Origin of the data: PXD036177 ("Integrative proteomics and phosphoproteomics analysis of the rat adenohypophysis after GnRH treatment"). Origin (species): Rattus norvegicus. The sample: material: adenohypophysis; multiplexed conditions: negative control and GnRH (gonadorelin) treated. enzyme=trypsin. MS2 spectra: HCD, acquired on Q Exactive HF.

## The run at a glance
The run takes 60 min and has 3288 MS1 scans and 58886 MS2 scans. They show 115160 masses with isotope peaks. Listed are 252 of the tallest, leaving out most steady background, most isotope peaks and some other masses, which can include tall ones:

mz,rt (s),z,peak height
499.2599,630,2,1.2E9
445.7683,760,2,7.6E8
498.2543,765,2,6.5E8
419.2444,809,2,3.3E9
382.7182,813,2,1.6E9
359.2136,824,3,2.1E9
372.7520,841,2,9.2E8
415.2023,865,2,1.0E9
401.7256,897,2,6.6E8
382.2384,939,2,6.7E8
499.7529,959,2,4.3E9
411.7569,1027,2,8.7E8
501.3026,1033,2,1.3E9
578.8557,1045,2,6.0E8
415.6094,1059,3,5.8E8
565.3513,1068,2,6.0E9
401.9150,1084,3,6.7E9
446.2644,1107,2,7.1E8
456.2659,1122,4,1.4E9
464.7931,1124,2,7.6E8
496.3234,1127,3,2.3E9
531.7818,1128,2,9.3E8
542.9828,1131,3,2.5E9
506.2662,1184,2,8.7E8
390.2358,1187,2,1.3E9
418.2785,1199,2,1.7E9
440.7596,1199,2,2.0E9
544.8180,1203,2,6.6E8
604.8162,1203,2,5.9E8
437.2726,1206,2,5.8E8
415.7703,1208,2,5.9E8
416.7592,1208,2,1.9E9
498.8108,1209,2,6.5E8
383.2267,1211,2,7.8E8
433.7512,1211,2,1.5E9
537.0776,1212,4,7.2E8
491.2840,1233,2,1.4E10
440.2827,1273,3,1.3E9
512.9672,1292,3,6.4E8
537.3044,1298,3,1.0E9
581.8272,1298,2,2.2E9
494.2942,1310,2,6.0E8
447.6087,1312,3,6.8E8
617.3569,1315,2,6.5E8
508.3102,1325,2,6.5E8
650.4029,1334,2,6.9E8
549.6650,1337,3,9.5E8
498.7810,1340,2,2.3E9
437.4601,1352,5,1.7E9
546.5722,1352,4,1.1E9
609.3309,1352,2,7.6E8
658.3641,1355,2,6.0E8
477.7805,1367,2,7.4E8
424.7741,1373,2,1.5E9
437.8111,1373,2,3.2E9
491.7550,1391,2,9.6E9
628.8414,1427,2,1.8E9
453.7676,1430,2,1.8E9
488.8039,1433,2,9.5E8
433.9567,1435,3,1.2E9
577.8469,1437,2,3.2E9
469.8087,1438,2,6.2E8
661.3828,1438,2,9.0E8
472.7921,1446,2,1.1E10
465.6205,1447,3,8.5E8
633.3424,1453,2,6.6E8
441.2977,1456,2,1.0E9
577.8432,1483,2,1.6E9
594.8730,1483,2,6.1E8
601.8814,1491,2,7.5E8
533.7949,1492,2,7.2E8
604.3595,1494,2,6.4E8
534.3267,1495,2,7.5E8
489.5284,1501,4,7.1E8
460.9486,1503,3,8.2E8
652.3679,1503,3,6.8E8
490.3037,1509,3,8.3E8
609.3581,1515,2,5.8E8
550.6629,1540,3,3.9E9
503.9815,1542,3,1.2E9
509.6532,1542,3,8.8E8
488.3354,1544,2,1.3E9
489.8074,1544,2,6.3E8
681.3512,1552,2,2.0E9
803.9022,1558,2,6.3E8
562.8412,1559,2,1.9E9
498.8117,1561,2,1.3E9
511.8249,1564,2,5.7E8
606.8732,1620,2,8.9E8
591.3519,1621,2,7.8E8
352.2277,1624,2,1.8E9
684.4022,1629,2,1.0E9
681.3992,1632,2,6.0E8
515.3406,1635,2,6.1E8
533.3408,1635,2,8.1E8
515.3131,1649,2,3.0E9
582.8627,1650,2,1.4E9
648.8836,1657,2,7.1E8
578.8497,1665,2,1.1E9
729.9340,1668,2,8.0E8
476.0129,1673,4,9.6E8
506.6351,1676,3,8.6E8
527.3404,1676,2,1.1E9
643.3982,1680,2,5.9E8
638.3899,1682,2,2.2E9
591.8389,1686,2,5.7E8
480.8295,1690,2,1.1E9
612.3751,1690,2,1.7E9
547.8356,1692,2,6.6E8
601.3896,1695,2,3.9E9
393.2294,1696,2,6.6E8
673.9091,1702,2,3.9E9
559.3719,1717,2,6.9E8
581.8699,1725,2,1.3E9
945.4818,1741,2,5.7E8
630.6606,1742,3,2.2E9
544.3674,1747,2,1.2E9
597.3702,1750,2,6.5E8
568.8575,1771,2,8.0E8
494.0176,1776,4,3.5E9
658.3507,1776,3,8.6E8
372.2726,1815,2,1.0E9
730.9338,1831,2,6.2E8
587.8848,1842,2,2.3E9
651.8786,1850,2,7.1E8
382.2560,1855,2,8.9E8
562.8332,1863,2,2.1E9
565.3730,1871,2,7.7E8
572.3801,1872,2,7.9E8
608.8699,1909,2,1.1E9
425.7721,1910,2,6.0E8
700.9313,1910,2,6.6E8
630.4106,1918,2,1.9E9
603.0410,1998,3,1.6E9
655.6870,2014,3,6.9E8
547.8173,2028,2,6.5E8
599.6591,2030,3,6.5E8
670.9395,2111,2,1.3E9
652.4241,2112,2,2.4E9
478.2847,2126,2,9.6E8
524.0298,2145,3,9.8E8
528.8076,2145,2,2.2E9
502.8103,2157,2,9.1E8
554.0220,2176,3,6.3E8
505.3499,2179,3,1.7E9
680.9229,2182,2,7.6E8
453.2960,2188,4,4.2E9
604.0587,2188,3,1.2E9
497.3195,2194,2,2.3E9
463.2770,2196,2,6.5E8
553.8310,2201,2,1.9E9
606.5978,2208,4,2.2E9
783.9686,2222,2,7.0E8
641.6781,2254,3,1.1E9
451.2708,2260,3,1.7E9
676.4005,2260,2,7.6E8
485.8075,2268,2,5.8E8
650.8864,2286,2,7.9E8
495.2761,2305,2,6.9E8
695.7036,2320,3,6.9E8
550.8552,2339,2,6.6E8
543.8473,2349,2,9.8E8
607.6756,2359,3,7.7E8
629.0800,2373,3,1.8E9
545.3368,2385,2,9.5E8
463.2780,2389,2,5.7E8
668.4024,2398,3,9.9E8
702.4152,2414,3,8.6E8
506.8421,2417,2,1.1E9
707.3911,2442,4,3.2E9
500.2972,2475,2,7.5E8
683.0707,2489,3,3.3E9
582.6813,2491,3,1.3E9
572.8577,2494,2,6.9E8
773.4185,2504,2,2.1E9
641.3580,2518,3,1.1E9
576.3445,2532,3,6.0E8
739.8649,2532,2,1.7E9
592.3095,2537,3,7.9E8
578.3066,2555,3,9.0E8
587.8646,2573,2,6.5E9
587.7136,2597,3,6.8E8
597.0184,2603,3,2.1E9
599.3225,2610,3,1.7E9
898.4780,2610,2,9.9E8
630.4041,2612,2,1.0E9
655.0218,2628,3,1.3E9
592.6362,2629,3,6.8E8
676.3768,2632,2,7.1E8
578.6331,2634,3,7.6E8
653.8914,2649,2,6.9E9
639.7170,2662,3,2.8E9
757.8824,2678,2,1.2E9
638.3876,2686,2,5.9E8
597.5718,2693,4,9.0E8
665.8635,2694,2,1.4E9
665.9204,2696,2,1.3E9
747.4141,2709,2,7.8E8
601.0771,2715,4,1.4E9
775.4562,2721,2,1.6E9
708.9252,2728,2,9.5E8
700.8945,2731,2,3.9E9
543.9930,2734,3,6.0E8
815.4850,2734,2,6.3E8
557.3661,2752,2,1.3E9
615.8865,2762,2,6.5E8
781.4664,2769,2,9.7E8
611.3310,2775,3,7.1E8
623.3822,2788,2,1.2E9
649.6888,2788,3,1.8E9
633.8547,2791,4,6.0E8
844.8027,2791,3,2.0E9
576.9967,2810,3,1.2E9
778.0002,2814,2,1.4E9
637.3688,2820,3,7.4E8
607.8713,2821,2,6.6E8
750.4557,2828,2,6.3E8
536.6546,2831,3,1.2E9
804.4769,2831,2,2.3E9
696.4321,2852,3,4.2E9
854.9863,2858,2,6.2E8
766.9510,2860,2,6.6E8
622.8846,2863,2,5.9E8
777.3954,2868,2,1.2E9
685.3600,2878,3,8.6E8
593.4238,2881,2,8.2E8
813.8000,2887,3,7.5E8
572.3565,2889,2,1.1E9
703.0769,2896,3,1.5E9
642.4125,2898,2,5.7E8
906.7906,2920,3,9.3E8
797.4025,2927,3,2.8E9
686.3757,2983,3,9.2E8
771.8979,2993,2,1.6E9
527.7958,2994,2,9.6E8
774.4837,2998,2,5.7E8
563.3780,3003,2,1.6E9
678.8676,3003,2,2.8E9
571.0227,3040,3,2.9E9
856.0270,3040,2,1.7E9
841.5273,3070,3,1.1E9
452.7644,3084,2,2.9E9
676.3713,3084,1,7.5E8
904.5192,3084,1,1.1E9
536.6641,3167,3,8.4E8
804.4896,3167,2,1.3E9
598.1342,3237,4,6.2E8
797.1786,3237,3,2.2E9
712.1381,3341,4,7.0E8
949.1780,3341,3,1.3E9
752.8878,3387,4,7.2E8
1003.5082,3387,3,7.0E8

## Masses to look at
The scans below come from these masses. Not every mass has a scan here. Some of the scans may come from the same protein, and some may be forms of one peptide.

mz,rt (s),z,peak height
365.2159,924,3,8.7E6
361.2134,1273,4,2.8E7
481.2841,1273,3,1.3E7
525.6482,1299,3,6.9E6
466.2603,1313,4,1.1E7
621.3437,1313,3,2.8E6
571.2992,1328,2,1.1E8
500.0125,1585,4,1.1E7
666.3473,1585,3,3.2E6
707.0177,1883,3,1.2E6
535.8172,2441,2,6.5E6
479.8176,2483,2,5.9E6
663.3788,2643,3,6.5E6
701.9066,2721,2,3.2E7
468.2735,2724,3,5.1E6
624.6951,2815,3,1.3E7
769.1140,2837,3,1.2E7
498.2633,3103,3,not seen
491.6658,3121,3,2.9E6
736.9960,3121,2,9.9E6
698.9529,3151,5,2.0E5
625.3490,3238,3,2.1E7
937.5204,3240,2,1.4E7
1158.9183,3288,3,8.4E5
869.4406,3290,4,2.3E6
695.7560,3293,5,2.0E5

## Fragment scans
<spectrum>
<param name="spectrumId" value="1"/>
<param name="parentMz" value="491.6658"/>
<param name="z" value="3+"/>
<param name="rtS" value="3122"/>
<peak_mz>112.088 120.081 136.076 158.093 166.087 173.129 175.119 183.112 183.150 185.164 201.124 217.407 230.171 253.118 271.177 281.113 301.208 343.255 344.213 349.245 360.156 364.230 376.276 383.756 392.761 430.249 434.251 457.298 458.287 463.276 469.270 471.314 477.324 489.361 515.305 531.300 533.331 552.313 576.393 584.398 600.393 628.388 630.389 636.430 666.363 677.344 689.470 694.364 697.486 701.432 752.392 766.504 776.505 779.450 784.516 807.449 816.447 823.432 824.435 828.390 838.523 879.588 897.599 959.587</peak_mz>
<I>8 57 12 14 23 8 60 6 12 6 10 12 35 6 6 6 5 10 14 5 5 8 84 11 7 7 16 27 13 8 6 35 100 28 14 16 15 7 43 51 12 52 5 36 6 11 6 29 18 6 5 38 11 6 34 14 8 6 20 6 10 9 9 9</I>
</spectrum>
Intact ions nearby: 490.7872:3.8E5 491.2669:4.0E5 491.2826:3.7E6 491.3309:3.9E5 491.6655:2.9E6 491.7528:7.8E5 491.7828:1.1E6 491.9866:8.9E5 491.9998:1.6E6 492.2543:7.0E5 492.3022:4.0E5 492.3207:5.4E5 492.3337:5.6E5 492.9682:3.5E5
Suggested sequence: (tmt)-LQLLSLVTK(tmt) (prob. 99%)
Peak labels: cleaved tag at 230.17; b1 at 343.26; y1 at 376.28; b2 at 471.31; y2 at 477.32; y3 at 576.39; b3 at 584.40; y4 at 689.47; b4 at 697.49; b5-H2O at 766.50; y5 at 776.51; b5 at 784.52; b6-H2O at 879.59; b6 at 897.60

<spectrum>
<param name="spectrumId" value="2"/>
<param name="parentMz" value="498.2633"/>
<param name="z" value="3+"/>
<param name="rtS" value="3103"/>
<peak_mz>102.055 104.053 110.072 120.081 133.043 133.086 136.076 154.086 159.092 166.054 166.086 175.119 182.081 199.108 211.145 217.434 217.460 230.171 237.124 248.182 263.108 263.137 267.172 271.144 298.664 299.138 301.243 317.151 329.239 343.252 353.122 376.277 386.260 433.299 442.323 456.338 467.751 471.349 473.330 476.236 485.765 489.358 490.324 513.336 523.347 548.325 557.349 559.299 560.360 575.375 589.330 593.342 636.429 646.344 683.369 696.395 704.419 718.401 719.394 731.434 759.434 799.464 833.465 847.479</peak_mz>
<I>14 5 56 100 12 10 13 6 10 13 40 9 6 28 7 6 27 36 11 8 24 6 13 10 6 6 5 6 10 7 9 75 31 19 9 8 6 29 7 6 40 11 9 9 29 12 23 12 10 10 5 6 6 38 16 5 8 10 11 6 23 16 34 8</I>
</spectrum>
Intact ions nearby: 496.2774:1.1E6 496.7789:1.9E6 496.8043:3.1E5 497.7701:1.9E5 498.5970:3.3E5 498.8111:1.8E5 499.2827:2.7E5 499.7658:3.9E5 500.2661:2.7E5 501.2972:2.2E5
Suggested sequence: (tmt)-VLDFEHFLPM(ox) (prob. 98%)
Peak labels: Imm-E at 102.06; Imm-M at 104.05; Imm-H at 110.07; Imm-F at 120.08; y1 at 166.05; y2-CH4SO at 199.11; cleaved tag at 230.17; y2 at 263.11; a1 at 301.24; b1 at 329.24; b2 at 442.32; b6++ at 485.77; b3 at 557.35; b7++ at 559.30; b4 at 704.42; b5 at 833.47

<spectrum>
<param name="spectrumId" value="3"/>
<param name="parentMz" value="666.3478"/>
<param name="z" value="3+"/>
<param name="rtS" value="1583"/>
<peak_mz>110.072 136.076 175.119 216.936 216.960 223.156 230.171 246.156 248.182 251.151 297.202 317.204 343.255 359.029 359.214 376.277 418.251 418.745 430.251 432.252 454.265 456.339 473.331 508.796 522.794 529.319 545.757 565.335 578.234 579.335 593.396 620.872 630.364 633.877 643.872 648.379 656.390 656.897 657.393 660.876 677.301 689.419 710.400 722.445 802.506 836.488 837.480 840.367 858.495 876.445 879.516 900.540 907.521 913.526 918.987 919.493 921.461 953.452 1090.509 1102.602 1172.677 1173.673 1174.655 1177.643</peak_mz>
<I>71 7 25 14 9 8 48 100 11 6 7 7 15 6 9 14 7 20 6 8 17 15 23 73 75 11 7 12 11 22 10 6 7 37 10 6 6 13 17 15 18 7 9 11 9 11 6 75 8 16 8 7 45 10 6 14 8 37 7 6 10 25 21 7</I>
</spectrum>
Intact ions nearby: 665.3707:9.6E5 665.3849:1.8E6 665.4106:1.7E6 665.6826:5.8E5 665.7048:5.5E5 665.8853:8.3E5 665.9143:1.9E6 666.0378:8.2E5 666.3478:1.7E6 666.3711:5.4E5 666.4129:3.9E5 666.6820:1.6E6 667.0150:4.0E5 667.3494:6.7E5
Suggested sequence: (tmt)-LIHEGGAHIYVC(cam)GDAR (prob. 99%)
Peak labels: Imm-H at 110.07; Imm-Y at 136.08; y1 at 175.12; int. IH-CO at 223.16; cleaved tag at 230.17; y2 at 246.16; int. IH at 251.15; b3++ at 297.20; b1 at 343.26; b6++ at 418.75; b7++ at 454.27; b2 at 456.34; b8++ at 522.79; y9++ at 545.76; y5 at 578.23; b9++ at 579.34; b3 at 593.40; y6 at 677.30; b11++ at 710.40; b4 at 722.45; b6 at 836.49; y7 at 840.37; b14++ at 876.45; b7 at 907.52; y8 at 953.45; y9 at 1090.51

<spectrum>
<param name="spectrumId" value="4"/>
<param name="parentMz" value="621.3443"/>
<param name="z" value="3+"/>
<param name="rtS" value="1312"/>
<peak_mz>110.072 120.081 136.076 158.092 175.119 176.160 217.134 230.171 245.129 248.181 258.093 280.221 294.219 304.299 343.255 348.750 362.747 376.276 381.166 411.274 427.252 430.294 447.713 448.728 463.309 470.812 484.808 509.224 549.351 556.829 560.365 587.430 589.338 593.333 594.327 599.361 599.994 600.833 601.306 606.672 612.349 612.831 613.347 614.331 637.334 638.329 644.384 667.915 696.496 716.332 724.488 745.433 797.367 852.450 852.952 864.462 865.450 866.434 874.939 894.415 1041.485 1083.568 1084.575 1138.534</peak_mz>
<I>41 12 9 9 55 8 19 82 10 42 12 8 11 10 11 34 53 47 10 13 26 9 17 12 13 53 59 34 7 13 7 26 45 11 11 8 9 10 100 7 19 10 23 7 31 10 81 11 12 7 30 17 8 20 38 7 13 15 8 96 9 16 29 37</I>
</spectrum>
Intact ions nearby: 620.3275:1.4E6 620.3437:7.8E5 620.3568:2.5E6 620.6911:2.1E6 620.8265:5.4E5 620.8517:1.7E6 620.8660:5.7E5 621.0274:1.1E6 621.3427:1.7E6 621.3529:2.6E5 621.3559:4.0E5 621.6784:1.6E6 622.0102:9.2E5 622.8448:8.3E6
Suggested sequence: (tmt)-K(tmt)HPFPC(cam)PTTYR (prob. 99%)
Peak labels: Imm-H at 110.07; Imm-F at 120.08; Imm-Y at 136.08; y1-NH3 at 158.09; y1 at 175.12; cleaved tag at 230.17; b1++ at 294.22; b2++ at 362.75; b3++ at 411.27; y7++ at 447.71; b4++ at 484.81; b1 at 587.43; b6++ at 613.35; y5 at 637.33; a2 at 696.50; b2 at 724.49; y6 at 797.37; y7 at 894.42; y8 at 1041.49; y9 at 1138.53

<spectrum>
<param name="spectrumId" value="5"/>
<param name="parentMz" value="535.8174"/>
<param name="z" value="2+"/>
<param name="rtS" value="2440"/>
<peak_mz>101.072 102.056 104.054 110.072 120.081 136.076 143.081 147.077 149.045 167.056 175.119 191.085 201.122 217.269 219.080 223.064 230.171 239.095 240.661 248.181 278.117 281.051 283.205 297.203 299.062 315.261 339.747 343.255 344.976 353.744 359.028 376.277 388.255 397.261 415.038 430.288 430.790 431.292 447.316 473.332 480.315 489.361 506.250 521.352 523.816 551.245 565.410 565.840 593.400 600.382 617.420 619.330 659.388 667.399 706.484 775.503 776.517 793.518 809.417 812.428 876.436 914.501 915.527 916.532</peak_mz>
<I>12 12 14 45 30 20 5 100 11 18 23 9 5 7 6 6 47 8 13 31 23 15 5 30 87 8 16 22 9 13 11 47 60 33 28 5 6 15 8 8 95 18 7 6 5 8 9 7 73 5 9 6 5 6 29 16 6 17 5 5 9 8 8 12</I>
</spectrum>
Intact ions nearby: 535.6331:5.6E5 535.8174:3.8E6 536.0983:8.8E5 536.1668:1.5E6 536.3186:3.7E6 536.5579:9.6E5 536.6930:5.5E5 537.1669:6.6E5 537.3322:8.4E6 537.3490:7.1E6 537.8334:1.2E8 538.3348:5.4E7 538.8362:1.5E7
Suggested sequence: (tmt)-IHLISMQ (prob. 98%)
Peak labels: Imm-Q at 101.07; Imm-M at 104.05; Imm-H at 110.07; y1 at 147.08; int. SM-CO at 191.09; int. IS at 201.12; int. SM at 219.08; cleaved tag at 230.17; y2 at 278.12; a1 at 315.26; b1 at 343.26; b4++ at 353.74; b5-H2O++ at 388.26; b5++ at 397.26; b2 at 480.32; b3 at 593.40; b4 at 706.48; b5-H2O at 775.50; b5 at 793.52

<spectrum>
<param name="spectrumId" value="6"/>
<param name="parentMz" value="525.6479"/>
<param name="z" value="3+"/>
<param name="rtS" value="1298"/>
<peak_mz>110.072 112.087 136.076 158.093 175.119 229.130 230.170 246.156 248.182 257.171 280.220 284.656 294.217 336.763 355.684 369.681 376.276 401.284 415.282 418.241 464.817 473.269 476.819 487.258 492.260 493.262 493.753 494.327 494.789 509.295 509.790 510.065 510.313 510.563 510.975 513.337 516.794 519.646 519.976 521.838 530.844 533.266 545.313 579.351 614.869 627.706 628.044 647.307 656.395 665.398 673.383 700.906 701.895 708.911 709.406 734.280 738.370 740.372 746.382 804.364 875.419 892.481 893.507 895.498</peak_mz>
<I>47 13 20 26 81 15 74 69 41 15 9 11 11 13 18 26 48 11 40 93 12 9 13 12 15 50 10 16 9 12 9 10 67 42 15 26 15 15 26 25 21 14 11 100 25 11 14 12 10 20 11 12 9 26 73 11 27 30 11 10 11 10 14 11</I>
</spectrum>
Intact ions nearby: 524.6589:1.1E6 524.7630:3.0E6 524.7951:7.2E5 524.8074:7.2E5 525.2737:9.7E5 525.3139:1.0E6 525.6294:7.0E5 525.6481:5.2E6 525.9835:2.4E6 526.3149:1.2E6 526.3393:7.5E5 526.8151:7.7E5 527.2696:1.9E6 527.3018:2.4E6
Suggested sequence: (tmt)-K(tmt)IEVNN(deam)ATAR (prob. 99%)
Peak labels: Imm-R-NH3 at 112.09; y1-NH3 at 158.09; y1 at 175.12; y2-NH3 at 229.13; cleaved tag at 230.17; y2 at 246.16; b1++ at 294.22; b3++ at 415.28; y4 at 418.24; b4++ at 464.82; p-H2O+++ at 519.65; p-NH3+++ at 519.98; b5++ at 521.84; y5 at 533.27; b6++ at 579.35; b7++ at 614.87; y6 at 647.31; b8-H2O++ at 656.40; b8++ at 665.40; b9++ at 700.91; y7 at 746.38; y8 at 875.42

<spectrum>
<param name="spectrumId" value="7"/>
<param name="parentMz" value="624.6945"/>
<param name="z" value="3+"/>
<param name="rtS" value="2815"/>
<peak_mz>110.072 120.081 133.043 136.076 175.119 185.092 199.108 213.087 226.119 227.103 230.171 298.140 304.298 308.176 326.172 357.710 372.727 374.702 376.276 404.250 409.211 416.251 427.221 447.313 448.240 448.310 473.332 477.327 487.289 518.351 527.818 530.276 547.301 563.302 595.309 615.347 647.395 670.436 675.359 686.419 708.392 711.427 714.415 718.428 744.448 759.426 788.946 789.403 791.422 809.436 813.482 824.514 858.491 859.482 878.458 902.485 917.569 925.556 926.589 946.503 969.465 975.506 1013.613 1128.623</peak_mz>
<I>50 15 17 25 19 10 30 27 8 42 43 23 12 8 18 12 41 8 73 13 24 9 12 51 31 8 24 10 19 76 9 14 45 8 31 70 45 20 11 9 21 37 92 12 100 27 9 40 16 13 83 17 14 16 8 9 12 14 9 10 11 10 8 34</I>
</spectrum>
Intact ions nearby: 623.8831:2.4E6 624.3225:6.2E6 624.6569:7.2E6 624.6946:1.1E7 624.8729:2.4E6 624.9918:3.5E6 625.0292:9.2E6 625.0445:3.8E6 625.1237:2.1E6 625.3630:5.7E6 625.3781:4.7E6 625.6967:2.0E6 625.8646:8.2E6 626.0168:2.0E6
Suggested sequence: (tmt)-WAQVVLSDPEAAK(tmt) (prob. 99%)
Peak labels: int. DP-CO at 185.09; int. PE-CO at 199.11; int. DP at 213.09; int. PE at 227.10; cleaved tag at 230.17; int. PEA at 298.14; y5++ at 372.73; y1 at 376.28; b1 at 416.25; y2 at 447.31; b2 at 487.29; y3 at 518.35; b3 at 615.35; y4 at 647.40; a4 at 686.42; b4 at 714.42; y5 at 744.45; b5 at 813.48; y6 at 859.48; y7 at 946.50; b7 at 1013.61; b8 at 1128.62

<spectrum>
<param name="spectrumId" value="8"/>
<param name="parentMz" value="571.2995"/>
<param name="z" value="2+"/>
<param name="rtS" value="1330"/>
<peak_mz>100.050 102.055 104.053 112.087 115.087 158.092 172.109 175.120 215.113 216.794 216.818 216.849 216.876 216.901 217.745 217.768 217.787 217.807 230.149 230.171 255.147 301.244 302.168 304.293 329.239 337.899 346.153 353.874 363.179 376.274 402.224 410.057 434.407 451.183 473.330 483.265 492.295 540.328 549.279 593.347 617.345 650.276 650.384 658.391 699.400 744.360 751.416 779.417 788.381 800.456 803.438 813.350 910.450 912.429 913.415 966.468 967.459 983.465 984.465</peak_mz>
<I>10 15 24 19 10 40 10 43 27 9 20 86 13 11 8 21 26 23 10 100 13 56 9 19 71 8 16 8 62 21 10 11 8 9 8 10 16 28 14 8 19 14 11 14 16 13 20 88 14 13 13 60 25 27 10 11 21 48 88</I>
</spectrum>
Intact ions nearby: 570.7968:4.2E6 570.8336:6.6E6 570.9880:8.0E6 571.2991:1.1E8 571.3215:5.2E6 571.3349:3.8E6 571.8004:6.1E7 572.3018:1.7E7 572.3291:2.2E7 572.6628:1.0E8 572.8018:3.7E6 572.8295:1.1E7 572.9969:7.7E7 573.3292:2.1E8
Suggested sequence: (tmt)-VYTGEMGR (prob. 98%)
Peak labels: Imm-E at 102.06; Imm-M at 104.05; Imm-R-NH3 at 112.09; y1-NH3 at 158.09; y1 at 175.12; y2-NH3 at 215.11; cleaved tag at 230.17; a1 at 301.24; b1 at 329.24; y3-NH3 at 346.15; y3 at 363.18; int. YTGE at 451.18; b2 at 492.30; b3 at 593.35; a5 at 751.42; b5 at 779.42; y7 at 813.35; b6 at 910.45; b7 at 967.46

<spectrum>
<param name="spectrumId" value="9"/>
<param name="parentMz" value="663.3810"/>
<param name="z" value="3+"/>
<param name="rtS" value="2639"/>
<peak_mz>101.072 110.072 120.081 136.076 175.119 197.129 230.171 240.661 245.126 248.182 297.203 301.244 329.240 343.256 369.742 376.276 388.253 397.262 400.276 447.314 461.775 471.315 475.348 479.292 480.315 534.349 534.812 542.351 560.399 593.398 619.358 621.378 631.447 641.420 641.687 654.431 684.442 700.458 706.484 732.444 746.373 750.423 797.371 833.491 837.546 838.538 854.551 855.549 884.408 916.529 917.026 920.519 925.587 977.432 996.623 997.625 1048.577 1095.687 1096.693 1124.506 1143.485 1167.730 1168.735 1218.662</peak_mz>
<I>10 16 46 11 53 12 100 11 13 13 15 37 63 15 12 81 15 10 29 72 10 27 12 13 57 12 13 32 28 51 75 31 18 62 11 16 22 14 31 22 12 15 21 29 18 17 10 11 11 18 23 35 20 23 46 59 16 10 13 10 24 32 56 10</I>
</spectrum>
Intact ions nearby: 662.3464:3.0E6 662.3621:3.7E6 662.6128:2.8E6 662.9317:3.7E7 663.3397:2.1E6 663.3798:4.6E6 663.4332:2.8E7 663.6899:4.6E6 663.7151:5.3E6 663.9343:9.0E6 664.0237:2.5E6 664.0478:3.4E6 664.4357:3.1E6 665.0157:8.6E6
Relative to scan 5, the neutral mass is about 917.50 Da heavier. Recurring here: scan 5's b1, b2, b3, b4 and b5++.
Suggested sequence: (tmt)-IHLISM(ox)QSTIPYALR (prob. 99%)
Peak labels: Imm-Q at 101.07; Imm-H at 110.07; Imm-Y at 136.08; y1 at 175.12; cleaved tag at 230.17; b2++ at 240.66; b3++ at 297.20; b1 at 343.26; b5-H2O++ at 388.25; b5++ at 397.26; b6-H2O++ at 461.78; b2 at 480.32; b7++ at 534.81; b3 at 593.40; y5 at 619.36; b4 at 706.48; y6 at 732.44; y7 at 833.49; y8 at 920.52; y9 at 1048.58
Apparently also in the isolation window: (tmt)-MTDGYSGSDLTALAK(tmt) [z=3] - y1 at 376.28; y2 at 447.31; y3 at 560.40; b5 at 797.37; b6 at 884.41; b9 at 1143.49

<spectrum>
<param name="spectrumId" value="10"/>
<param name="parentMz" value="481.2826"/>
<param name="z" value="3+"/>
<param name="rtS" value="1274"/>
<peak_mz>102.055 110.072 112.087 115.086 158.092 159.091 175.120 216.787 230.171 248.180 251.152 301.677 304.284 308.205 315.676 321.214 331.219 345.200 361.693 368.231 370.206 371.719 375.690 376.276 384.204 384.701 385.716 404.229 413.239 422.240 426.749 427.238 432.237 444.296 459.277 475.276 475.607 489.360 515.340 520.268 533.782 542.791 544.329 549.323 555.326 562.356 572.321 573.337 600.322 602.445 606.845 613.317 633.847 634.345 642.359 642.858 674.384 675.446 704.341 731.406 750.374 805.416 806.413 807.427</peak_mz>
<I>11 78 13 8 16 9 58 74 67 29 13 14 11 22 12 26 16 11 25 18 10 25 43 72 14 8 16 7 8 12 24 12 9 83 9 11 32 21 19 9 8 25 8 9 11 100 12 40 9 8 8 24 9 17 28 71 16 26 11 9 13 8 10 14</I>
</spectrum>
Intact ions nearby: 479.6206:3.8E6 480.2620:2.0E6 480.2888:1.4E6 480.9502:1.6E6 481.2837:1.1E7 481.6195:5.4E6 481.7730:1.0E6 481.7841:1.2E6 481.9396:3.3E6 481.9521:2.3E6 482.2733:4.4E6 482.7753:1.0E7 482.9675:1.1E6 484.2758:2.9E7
Suggested sequence: (tmt)-DREHLWK(tmt) (prob. 99%)
Peak labels: Imm-E at 102.06; Imm-H at 110.07; Imm-R-NH3 at 112.09; Imm-W at 159.09; cleaved tag at 230.17; b2++ at 251.15; b3++ at 315.68; b1 at 345.20; b4-NH3++ at 375.69; y1 at 376.28; b4++ at 384.20; b5-NH3++ at 432.24; p-H2O+++ at 475.28; p-NH3+++ at 475.61; b6++ at 533.78; y6++ at 549.32; y2 at 562.36; b3-NH3 at 613.32; y3 at 675.45; b4-NH3 at 750.37

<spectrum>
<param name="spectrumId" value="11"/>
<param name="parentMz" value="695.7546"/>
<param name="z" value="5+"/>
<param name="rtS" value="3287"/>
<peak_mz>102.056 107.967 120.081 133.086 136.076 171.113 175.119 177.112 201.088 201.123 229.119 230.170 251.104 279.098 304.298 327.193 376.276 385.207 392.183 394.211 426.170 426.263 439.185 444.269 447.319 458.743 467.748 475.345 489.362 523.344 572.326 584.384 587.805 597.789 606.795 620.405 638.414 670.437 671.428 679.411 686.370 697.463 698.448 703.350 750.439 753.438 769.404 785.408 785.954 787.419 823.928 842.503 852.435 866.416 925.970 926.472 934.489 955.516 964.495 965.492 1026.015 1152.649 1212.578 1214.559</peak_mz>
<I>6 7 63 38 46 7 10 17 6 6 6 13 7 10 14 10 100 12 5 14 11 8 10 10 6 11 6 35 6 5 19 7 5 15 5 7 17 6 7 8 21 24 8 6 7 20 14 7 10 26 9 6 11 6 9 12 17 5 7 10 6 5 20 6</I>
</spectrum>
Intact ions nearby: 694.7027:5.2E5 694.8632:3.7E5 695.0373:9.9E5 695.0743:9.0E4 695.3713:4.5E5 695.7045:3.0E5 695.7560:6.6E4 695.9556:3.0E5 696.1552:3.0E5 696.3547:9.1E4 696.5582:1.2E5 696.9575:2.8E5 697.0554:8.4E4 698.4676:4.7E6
Suggested sequence: (tmt)-DVQNTFYDIVAEFGPMEHTQAVDYVK(tmt) (prob. 99%)
Peak labels: Imm-E at 102.06; Imm-F at 120.08; Imm-Y at 136.08; int. VA at 171.11; int. AE at 201.09; int. DI-CO at 201.12; int. DI at 229.12; cleaved tag at 230.17; int. YD-CO at 251.10; int. YD at 279.10; y1 at 376.28; int. YDI at 392.18; int. FYD at 426.17; b2 at 444.27; y2 at 475.35; b3 at 572.33; y3 at 638.41; b4 at 686.37; y4 at 753.44; b5-H2O at 769.40; b5 at 787.42; y12++ at 823.93; y13++ at 852.44; y14++ at 925.97; y14++ isotope at 926.47; b6 at 934.49; y16++ at 1026.02; y8 at 1152.65; b8 at 1212.58

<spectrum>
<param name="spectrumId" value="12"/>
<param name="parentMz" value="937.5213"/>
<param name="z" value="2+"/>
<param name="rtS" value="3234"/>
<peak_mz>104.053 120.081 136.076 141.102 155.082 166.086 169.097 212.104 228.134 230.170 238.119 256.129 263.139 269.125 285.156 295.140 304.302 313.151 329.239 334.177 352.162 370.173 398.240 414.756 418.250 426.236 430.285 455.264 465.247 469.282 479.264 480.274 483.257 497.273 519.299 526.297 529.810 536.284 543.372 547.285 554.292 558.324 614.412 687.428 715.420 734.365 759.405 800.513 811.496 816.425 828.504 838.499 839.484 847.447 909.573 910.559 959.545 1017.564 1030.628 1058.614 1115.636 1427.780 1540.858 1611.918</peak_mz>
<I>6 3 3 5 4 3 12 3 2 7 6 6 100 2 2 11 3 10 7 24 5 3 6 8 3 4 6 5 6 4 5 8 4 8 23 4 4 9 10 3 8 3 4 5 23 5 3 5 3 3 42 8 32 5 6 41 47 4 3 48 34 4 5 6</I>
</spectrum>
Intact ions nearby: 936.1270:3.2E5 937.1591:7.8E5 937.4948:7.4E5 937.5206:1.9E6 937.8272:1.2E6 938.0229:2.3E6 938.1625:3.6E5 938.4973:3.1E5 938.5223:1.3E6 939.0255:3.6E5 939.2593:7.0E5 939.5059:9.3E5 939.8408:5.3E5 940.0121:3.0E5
Suggested sequence: (tmt)-STTPVIMVGPGTGIAPF (prob. 99%)
Peak labels: Imm-M at 104.05; Imm-F at 120.08; int. AP-CO at 141.10; int. GP at 155.08; y1 at 166.09; int. AP at 169.10; int. GPG at 212.10; cleaved tag at 230.17; int. PGT-H2O at 238.12; int. PGT at 256.13; y2 at 263.14; int. GPGT at 313.15; y3 at 334.18; b2 at 418.25; int. PGTGI at 426.24; int. PGTGIA at 497.27; b3 at 519.30; a5 at 687.43; b5 at 715.42; y8 at 759.41; a6 at 800.51; y9 at 816.43; b6 at 828.50; b7 at 959.55; b8 at 1058.61; b9 at 1115.64; b13 at 1427.78; b14 at 1540.86

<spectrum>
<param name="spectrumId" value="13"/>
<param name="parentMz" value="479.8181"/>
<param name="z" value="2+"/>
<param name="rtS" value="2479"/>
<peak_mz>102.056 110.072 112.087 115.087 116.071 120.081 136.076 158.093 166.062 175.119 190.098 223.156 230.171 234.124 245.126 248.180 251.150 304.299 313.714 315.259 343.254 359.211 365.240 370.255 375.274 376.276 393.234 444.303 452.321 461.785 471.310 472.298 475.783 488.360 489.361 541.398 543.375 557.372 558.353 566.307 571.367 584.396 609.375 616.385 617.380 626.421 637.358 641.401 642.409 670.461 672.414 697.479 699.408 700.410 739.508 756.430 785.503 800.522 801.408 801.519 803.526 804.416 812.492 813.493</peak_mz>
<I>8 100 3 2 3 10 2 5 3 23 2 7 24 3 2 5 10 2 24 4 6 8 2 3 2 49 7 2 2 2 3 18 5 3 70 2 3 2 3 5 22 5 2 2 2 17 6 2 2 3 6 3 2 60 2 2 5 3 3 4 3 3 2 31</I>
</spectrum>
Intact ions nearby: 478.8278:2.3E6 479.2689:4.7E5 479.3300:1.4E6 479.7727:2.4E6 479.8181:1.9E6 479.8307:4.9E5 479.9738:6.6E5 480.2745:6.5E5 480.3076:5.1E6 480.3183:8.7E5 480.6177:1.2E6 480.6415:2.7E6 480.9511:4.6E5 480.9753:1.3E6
Suggested sequence: (tmt)-LAGLLSR (prob. 90%)
Peak labels: Imm-R-NH3 at 112.09; y1-NH3 at 158.09; y1 at 175.12; cleaved tag at 230.17; y2-NH3 at 245.13; a1 at 315.26; b1 at 343.25; b3 at 471.31; b4 at 584.40; y6 at 616.39; b5 at 697.48

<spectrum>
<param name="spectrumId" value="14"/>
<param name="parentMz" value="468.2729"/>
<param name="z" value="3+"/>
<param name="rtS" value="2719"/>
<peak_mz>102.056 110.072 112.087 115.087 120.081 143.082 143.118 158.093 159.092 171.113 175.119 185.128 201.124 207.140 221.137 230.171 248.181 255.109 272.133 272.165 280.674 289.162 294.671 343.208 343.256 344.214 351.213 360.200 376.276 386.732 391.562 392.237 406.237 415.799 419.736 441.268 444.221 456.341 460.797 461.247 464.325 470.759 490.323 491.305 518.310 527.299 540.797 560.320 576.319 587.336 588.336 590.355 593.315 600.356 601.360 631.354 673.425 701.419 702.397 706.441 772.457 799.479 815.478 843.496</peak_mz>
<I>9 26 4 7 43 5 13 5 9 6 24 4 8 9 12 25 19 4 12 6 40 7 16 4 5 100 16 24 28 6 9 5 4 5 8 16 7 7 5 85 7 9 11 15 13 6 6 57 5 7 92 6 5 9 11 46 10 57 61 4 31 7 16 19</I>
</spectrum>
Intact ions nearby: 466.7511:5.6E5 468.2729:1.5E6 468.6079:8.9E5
Suggested sequence: (tmt)-NPFLAAVTANR (prob. 99%)
Peak labels: Imm-R-NH3 at 112.09; int. AA-CO at 115.09; Imm-F at 120.08; int. AA at 143.08; int. AV-CO at 143.12; y1-NH3 at 158.09; int. AV at 171.11; y1 at 175.12; int. LA at 185.13; int. VT at 201.12; cleaved tag at 230.17; y2-NH3 at 272.13; y2 at 289.16; b1 at 344.21; y3 at 360.20; b2 at 441.27; y4-NH3 at 444.22; y4 at 461.25; y5 at 560.32; b3 at 588.34; y6 at 631.35; a4 at 673.43; b4 at 701.42; y7 at 702.40; b5 at 772.46; y8 at 815.48; b6 at 843.50

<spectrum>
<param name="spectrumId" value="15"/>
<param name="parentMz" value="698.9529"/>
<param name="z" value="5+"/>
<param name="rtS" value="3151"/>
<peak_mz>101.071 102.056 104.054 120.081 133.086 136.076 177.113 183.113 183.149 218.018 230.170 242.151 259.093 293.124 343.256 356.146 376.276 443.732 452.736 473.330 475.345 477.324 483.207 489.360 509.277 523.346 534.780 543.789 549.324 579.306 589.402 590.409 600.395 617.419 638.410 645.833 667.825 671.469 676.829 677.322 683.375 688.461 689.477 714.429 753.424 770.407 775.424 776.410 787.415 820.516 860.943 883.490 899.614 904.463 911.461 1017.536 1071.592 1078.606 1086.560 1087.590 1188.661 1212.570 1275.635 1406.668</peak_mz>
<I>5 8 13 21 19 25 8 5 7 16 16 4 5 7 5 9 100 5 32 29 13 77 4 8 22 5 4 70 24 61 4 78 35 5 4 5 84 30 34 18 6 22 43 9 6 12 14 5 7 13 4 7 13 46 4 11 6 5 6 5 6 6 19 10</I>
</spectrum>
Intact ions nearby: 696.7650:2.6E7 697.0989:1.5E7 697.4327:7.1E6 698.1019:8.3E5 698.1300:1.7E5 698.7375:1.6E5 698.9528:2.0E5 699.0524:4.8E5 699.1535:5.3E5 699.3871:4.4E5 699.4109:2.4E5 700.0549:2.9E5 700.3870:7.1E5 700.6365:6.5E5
Against scan 11, this peptide measures about 15.99 Da heavier. Shared peaks include scan 11's b5, b8, y1, y2, y3 and y4.
Suggested sequence: (tmt)-DVQNTFYDIVAEFGPM(ox)EHTQAVDYVK(tmt) (prob. 60%); else none of these (prob. 40%)
Peak labels: Imm-Q at 101.07; Imm-E at 102.06; Imm-M at 104.05; Imm-F at 120.08; Imm-Y at 136.08; cleaved tag at 230.17; y1 at 376.28; y2 at 475.35; y3 at 638.41; y4 at 753.42; b5 at 787.42; b8 at 1212.57

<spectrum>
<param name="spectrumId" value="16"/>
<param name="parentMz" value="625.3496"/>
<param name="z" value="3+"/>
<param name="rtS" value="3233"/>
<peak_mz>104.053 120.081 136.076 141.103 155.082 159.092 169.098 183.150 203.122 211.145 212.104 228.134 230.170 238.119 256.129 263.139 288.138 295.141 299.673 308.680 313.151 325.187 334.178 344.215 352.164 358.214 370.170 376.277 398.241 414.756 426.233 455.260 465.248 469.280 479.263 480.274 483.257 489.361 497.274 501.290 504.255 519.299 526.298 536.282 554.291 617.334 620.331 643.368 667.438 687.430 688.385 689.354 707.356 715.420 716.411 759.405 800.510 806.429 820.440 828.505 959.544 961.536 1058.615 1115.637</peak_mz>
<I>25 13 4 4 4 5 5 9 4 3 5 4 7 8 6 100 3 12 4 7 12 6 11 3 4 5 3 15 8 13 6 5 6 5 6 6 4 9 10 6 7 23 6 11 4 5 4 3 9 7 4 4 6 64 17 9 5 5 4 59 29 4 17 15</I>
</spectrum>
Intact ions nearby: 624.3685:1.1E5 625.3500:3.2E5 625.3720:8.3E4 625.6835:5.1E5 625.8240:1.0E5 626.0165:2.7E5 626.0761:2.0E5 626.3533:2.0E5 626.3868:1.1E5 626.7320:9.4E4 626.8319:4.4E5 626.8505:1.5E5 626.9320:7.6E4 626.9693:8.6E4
The same neutral mass as scan 12, at another charge and at about the same time. The peaks in common include that scan's b5, b6, b7, b8, b9, y2, y3 and y8.
Suggested sequence: (tmt)-STTPVIMVGPGTGIAPF (prob. 99%)
Peak labels: Imm-M at 104.05; Imm-F at 120.08; int. AP-CO at 141.10; int. GP at 155.08; int. AP at 169.10; int. GPG at 212.10; cleaved tag at 230.17; int. PGT-H2O at 238.12; int. PGT at 256.13; y2 at 263.14; int. MVG at 288.14; int. GPGT at 313.15; y3 at 334.18; int. PGTGI at 426.23; int. PGTGIA at 497.27; b3-H2O at 501.29; b3 at 519.30; a5 at 687.43; b5 at 715.42; y8 at 759.41; a6 at 800.51; b6 at 828.51; b7 at 959.54; b8 at 1058.62; b9 at 1115.64

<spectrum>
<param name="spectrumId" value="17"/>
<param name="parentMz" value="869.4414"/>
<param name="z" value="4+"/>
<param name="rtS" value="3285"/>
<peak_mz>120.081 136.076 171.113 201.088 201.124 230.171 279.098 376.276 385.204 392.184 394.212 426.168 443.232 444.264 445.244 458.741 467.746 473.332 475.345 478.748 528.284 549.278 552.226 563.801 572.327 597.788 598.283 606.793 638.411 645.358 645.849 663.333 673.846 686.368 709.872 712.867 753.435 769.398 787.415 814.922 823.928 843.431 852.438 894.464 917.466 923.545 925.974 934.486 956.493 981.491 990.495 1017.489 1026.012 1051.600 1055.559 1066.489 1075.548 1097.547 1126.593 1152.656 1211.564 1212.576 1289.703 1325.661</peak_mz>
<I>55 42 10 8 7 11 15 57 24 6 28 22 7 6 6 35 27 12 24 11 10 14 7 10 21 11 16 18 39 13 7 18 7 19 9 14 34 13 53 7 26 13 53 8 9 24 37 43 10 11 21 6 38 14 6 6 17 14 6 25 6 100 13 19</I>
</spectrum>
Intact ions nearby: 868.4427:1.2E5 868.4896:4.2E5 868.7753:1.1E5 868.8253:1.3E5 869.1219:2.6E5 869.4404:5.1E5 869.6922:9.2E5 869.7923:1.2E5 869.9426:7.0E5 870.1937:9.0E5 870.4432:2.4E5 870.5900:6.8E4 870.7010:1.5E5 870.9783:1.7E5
Same neutral mass as scan 11, at another charge and at about the same time. Shared peaks include scan 11's y2, y3, y4, y8, y12++, y13++, y14++ and y16++.
Suggested sequence: (tmt)-DVQNTFYDIVAEFGPMEHTQAVDYVK(tmt) (prob. 99%)
Peak labels: Imm-F at 120.08; Imm-Y at 136.08; int. VA at 171.11; int. AE at 201.09; cleaved tag at 230.17; int. YD at 279.10; y1 at 376.28; int. YDI at 392.18; int. FYD at 426.17; b2 at 444.26; y2 at 475.35; b3 at 572.33; y3 at 638.41; y9++ at 645.36; b4 at 686.37; y10++ at 709.87; y4 at 753.44; b5-H2O at 769.40; b5 at 787.42; y12-H2O++ at 814.92; y12++ at 823.93; y13-H2O++ at 843.43; y13++ at 852.44; b6-NH3 at 917.47; y6 at 923.55; y14++ at 925.97; b6 at 934.49; y15-H2O++ at 981.49; y15++ at 990.50; y16-NH3++ at 1017.49; y16++ at 1026.01; y7 at 1051.60; y17++ at 1075.55; b7 at 1097.55; y8 at 1152.66; b8 at 1212.58; y9 at 1289.70; b9 at 1325.66

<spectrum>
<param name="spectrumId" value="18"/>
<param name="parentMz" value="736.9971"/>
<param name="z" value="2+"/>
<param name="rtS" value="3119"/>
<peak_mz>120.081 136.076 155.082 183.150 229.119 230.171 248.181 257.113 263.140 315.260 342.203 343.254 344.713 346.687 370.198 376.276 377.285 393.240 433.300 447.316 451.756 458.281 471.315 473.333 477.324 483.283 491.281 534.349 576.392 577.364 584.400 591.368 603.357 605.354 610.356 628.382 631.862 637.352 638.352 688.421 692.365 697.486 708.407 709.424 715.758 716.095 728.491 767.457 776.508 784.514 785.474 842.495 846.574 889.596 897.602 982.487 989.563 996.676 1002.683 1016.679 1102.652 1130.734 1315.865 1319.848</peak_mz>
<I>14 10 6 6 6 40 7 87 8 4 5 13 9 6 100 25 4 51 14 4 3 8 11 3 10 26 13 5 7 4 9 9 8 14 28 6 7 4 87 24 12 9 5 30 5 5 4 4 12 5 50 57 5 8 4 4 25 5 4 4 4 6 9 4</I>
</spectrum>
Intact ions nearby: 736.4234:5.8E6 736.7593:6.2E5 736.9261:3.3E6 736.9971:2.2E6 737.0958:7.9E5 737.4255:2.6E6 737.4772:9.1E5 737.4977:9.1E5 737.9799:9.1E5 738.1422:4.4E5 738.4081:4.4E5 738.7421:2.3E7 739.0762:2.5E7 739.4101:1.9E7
The same neutral mass as scan 1, at another charge and at about the same time. Recurring here: scan 1's b3, b4, b5, b6, y1, y2, y3 and y5.
Suggested sequence: (tmt)-LQLLSLVTK(tmt) (prob. 90%)
Peak labels: cleaved tag at 230.17; a1 at 315.26; b1 at 343.25; y1 at 376.28; b2 at 471.32; y2 at 477.32; y3 at 576.39; b3 at 584.40; b4 at 697.49; p-NH3++ at 728.49; y5 at 776.51; b5 at 784.51; y6 at 889.60; b6 at 897.60; b7 at 996.68; y7 at 1002.68; y8 at 1130.73

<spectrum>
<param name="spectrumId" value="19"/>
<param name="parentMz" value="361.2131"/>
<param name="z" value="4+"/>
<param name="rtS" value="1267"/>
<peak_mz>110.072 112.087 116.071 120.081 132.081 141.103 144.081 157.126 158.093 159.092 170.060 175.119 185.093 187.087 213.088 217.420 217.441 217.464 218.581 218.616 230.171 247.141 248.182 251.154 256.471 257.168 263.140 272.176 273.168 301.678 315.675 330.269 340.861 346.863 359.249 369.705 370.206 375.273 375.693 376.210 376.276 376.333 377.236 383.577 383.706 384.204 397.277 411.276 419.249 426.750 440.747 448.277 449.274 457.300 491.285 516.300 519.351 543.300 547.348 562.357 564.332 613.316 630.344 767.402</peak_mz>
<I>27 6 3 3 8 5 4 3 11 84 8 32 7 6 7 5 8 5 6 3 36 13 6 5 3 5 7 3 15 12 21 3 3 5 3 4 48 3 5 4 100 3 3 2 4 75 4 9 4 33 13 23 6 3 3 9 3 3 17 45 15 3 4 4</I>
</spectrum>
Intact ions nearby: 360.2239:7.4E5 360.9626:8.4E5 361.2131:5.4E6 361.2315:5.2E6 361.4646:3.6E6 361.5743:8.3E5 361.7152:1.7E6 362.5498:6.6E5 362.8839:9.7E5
The same neutral mass as scan 10, at another charge and at about the same time. Shared peaks include that scan's b2++, b3++, b4++, y1 and y2.
Suggested sequence: (tmt)-DREHLWK(tmt) (prob. 95%)
Peak labels: Imm-H at 110.07; Imm-R-NH3 at 112.09; Imm-W at 159.09; cleaved tag at 230.17; b2++ at 251.15; b4+++ at 256.47; y2-NH3++ at 273.17; b3++ at 315.68; y1-NH3 at 359.25; b4-NH3++ at 375.69; y1 at 376.28; b4++ at 384.20; b5++ at 440.75; y2 at 562.36; b3-NH3 at 613.32; b3 at 630.34; b4 at 767.40

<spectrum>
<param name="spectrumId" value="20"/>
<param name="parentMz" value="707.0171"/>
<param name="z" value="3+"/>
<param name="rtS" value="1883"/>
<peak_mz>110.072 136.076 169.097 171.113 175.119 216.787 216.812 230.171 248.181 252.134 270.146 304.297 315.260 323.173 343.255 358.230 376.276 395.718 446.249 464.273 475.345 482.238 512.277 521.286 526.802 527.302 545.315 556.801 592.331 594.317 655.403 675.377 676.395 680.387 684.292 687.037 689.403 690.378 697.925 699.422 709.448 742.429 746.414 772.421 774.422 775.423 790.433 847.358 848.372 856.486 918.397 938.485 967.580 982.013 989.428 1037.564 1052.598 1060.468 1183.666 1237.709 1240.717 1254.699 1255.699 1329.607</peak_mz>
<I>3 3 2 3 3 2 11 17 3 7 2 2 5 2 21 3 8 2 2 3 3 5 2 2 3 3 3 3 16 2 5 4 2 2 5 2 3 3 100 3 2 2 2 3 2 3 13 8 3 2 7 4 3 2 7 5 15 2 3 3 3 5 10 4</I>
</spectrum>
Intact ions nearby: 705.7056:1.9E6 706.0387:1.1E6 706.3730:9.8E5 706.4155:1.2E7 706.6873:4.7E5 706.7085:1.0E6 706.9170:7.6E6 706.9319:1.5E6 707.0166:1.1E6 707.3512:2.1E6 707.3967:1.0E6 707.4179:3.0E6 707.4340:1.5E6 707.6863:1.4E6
Suggested sequence: (tmt)-YAQPTPATAAAYSDSYGR (prob. 99%)
Peak labels: Imm-Y at 136.08; y1 at 175.12; cleaved tag at 230.17; int. TPA-H2O at 252.13; int. TPA at 270.15; b2 at 464.27; y4 at 482.24; b3 at 592.33; y6 at 684.29; b5-H2O at 772.42; b5 at 790.43; y7 at 847.36; y8 at 918.40; y9 at 989.43; y10 at 1060.47; y13 at 1329.61

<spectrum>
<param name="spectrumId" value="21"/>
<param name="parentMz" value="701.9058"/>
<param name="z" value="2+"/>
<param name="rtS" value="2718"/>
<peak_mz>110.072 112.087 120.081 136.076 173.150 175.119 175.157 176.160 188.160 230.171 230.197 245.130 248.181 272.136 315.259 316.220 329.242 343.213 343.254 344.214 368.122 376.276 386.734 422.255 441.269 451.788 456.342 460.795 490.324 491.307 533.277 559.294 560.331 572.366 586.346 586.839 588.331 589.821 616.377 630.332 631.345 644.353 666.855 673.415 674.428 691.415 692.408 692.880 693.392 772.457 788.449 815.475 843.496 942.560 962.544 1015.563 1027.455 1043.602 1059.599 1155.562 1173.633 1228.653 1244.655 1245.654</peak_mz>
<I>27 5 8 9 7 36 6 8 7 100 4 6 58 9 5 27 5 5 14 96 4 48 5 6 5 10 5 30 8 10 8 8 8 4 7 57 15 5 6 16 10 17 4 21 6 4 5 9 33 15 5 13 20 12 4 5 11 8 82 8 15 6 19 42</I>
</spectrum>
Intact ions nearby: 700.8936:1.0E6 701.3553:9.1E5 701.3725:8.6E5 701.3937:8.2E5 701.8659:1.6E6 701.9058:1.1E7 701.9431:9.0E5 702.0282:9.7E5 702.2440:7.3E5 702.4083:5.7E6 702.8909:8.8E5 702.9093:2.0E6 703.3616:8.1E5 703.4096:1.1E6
Same neutral mass as scan 14, at another charge and at about the same time. Recurring here: scan 14's b1, b2, b3, b5, b6, y1, y6 and y8.
Suggested sequence: (tmt)-NPFLAAVTANR (prob. 99%)
Peak labels: Imm-R-NH3 at 112.09; Imm-F at 120.08; y1 at 175.12; cleaved tag at 230.17; y2-NH3 at 272.14; a1 at 316.22; b1 at 344.21; b2 at 441.27; b3 at 588.33; y6 at 631.35; p-NH3++ at 693.39; b5 at 772.46; y8 at 815.48; b6 at 843.50; b7 at 942.56; y9 at 962.54; b8 at 1043.60; y10 at 1059.60

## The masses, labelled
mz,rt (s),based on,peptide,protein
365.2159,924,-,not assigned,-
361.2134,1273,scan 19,(tmt)-DREHLWK(tmt),Por
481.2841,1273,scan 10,(tmt)-DREHLWK(tmt),Por
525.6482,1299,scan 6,(tmt)-K(tmt)IEVNN(deam)ATAR,Rbfox2
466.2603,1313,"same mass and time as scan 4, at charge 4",(tmt)-K(tmt)HPFPC(cam)PTTYR,Por
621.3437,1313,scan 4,(tmt)-K(tmt)HPFPC(cam)PTTYR,Por
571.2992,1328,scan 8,(tmt)-VYTGEMGR,Por
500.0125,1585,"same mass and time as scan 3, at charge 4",(tmt)-LIHEGGAHIYVC(cam)GDAR,Por
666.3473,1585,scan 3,(tmt)-LIHEGGAHIYVC(cam)GDAR,Por
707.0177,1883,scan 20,(tmt)-YAQPTPATAAAYSDSYGR,a variant or close relative of Rbfox2
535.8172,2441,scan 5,(tmt)-IHLISMQ,Fgg
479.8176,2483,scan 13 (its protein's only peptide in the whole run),(tmt)-LAGLLSR,Calca (rests on one peptide)
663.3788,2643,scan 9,(tmt)-IHLISM(ox)QSTIPYALR,Fgg
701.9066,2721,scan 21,(tmt)-NPFLAAVTANR,Por
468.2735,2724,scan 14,(tmt)-NPFLAAVTANR,Por
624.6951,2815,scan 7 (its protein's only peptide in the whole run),(tmt)-WAQVVLSDPEAAK(tmt),Gba1 (rests on one peptide)
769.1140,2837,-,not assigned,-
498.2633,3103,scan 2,(tmt)-VLDFEHFLPM(ox),Myl6
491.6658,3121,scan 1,(tmt)-LQLLSLVTK(tmt),Gsdme
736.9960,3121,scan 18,(tmt)-LQLLSLVTK(tmt),Gsdme
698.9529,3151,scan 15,(tmt)-DVQNTFYDIVAEFGPM(ox)EHTQAVDYVK(tmt) (uncertain),"Por, if the peptide is right"
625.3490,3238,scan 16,(tmt)-STTPVIMVGPGTGIAPF,Por
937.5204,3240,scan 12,(tmt)-STTPVIMVGPGTGIAPF,Por
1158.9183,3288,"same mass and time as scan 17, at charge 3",(tmt)-DVQNTFYDIVAEFGPMEHTQAVDYVK(tmt),Por
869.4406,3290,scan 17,(tmt)-DVQNTFYDIVAEFGPMEHTQAVDYVK(tmt),Por
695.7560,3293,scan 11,(tmt)-DVQNTFYDIVAEFGPMEHTQAVDYVK(tmt),Por

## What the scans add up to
- Scans 3, 4, 8, 10, 11, 12, 14, 16, 17, 19 and 21: 7 peptides of NADPH--cytochrome P450 reductase (Por, P00388). These scans cover residues 258-265, 280-290, 358-368, 524-540, 612-634 and 639-664 of its 678 residues. Scan 15 may belong here too.
- Scans 5 and 9: 2 peptides of Fibrinogen gamma chain (Fgg, P02680). These scans cover residues 259-273 of its 445 residues.
- Scans 6 and 20: 2 peptides of RNA binding protein fox-1 homolog 2 (Rbfox2, A1A5R1) or of its close relatives.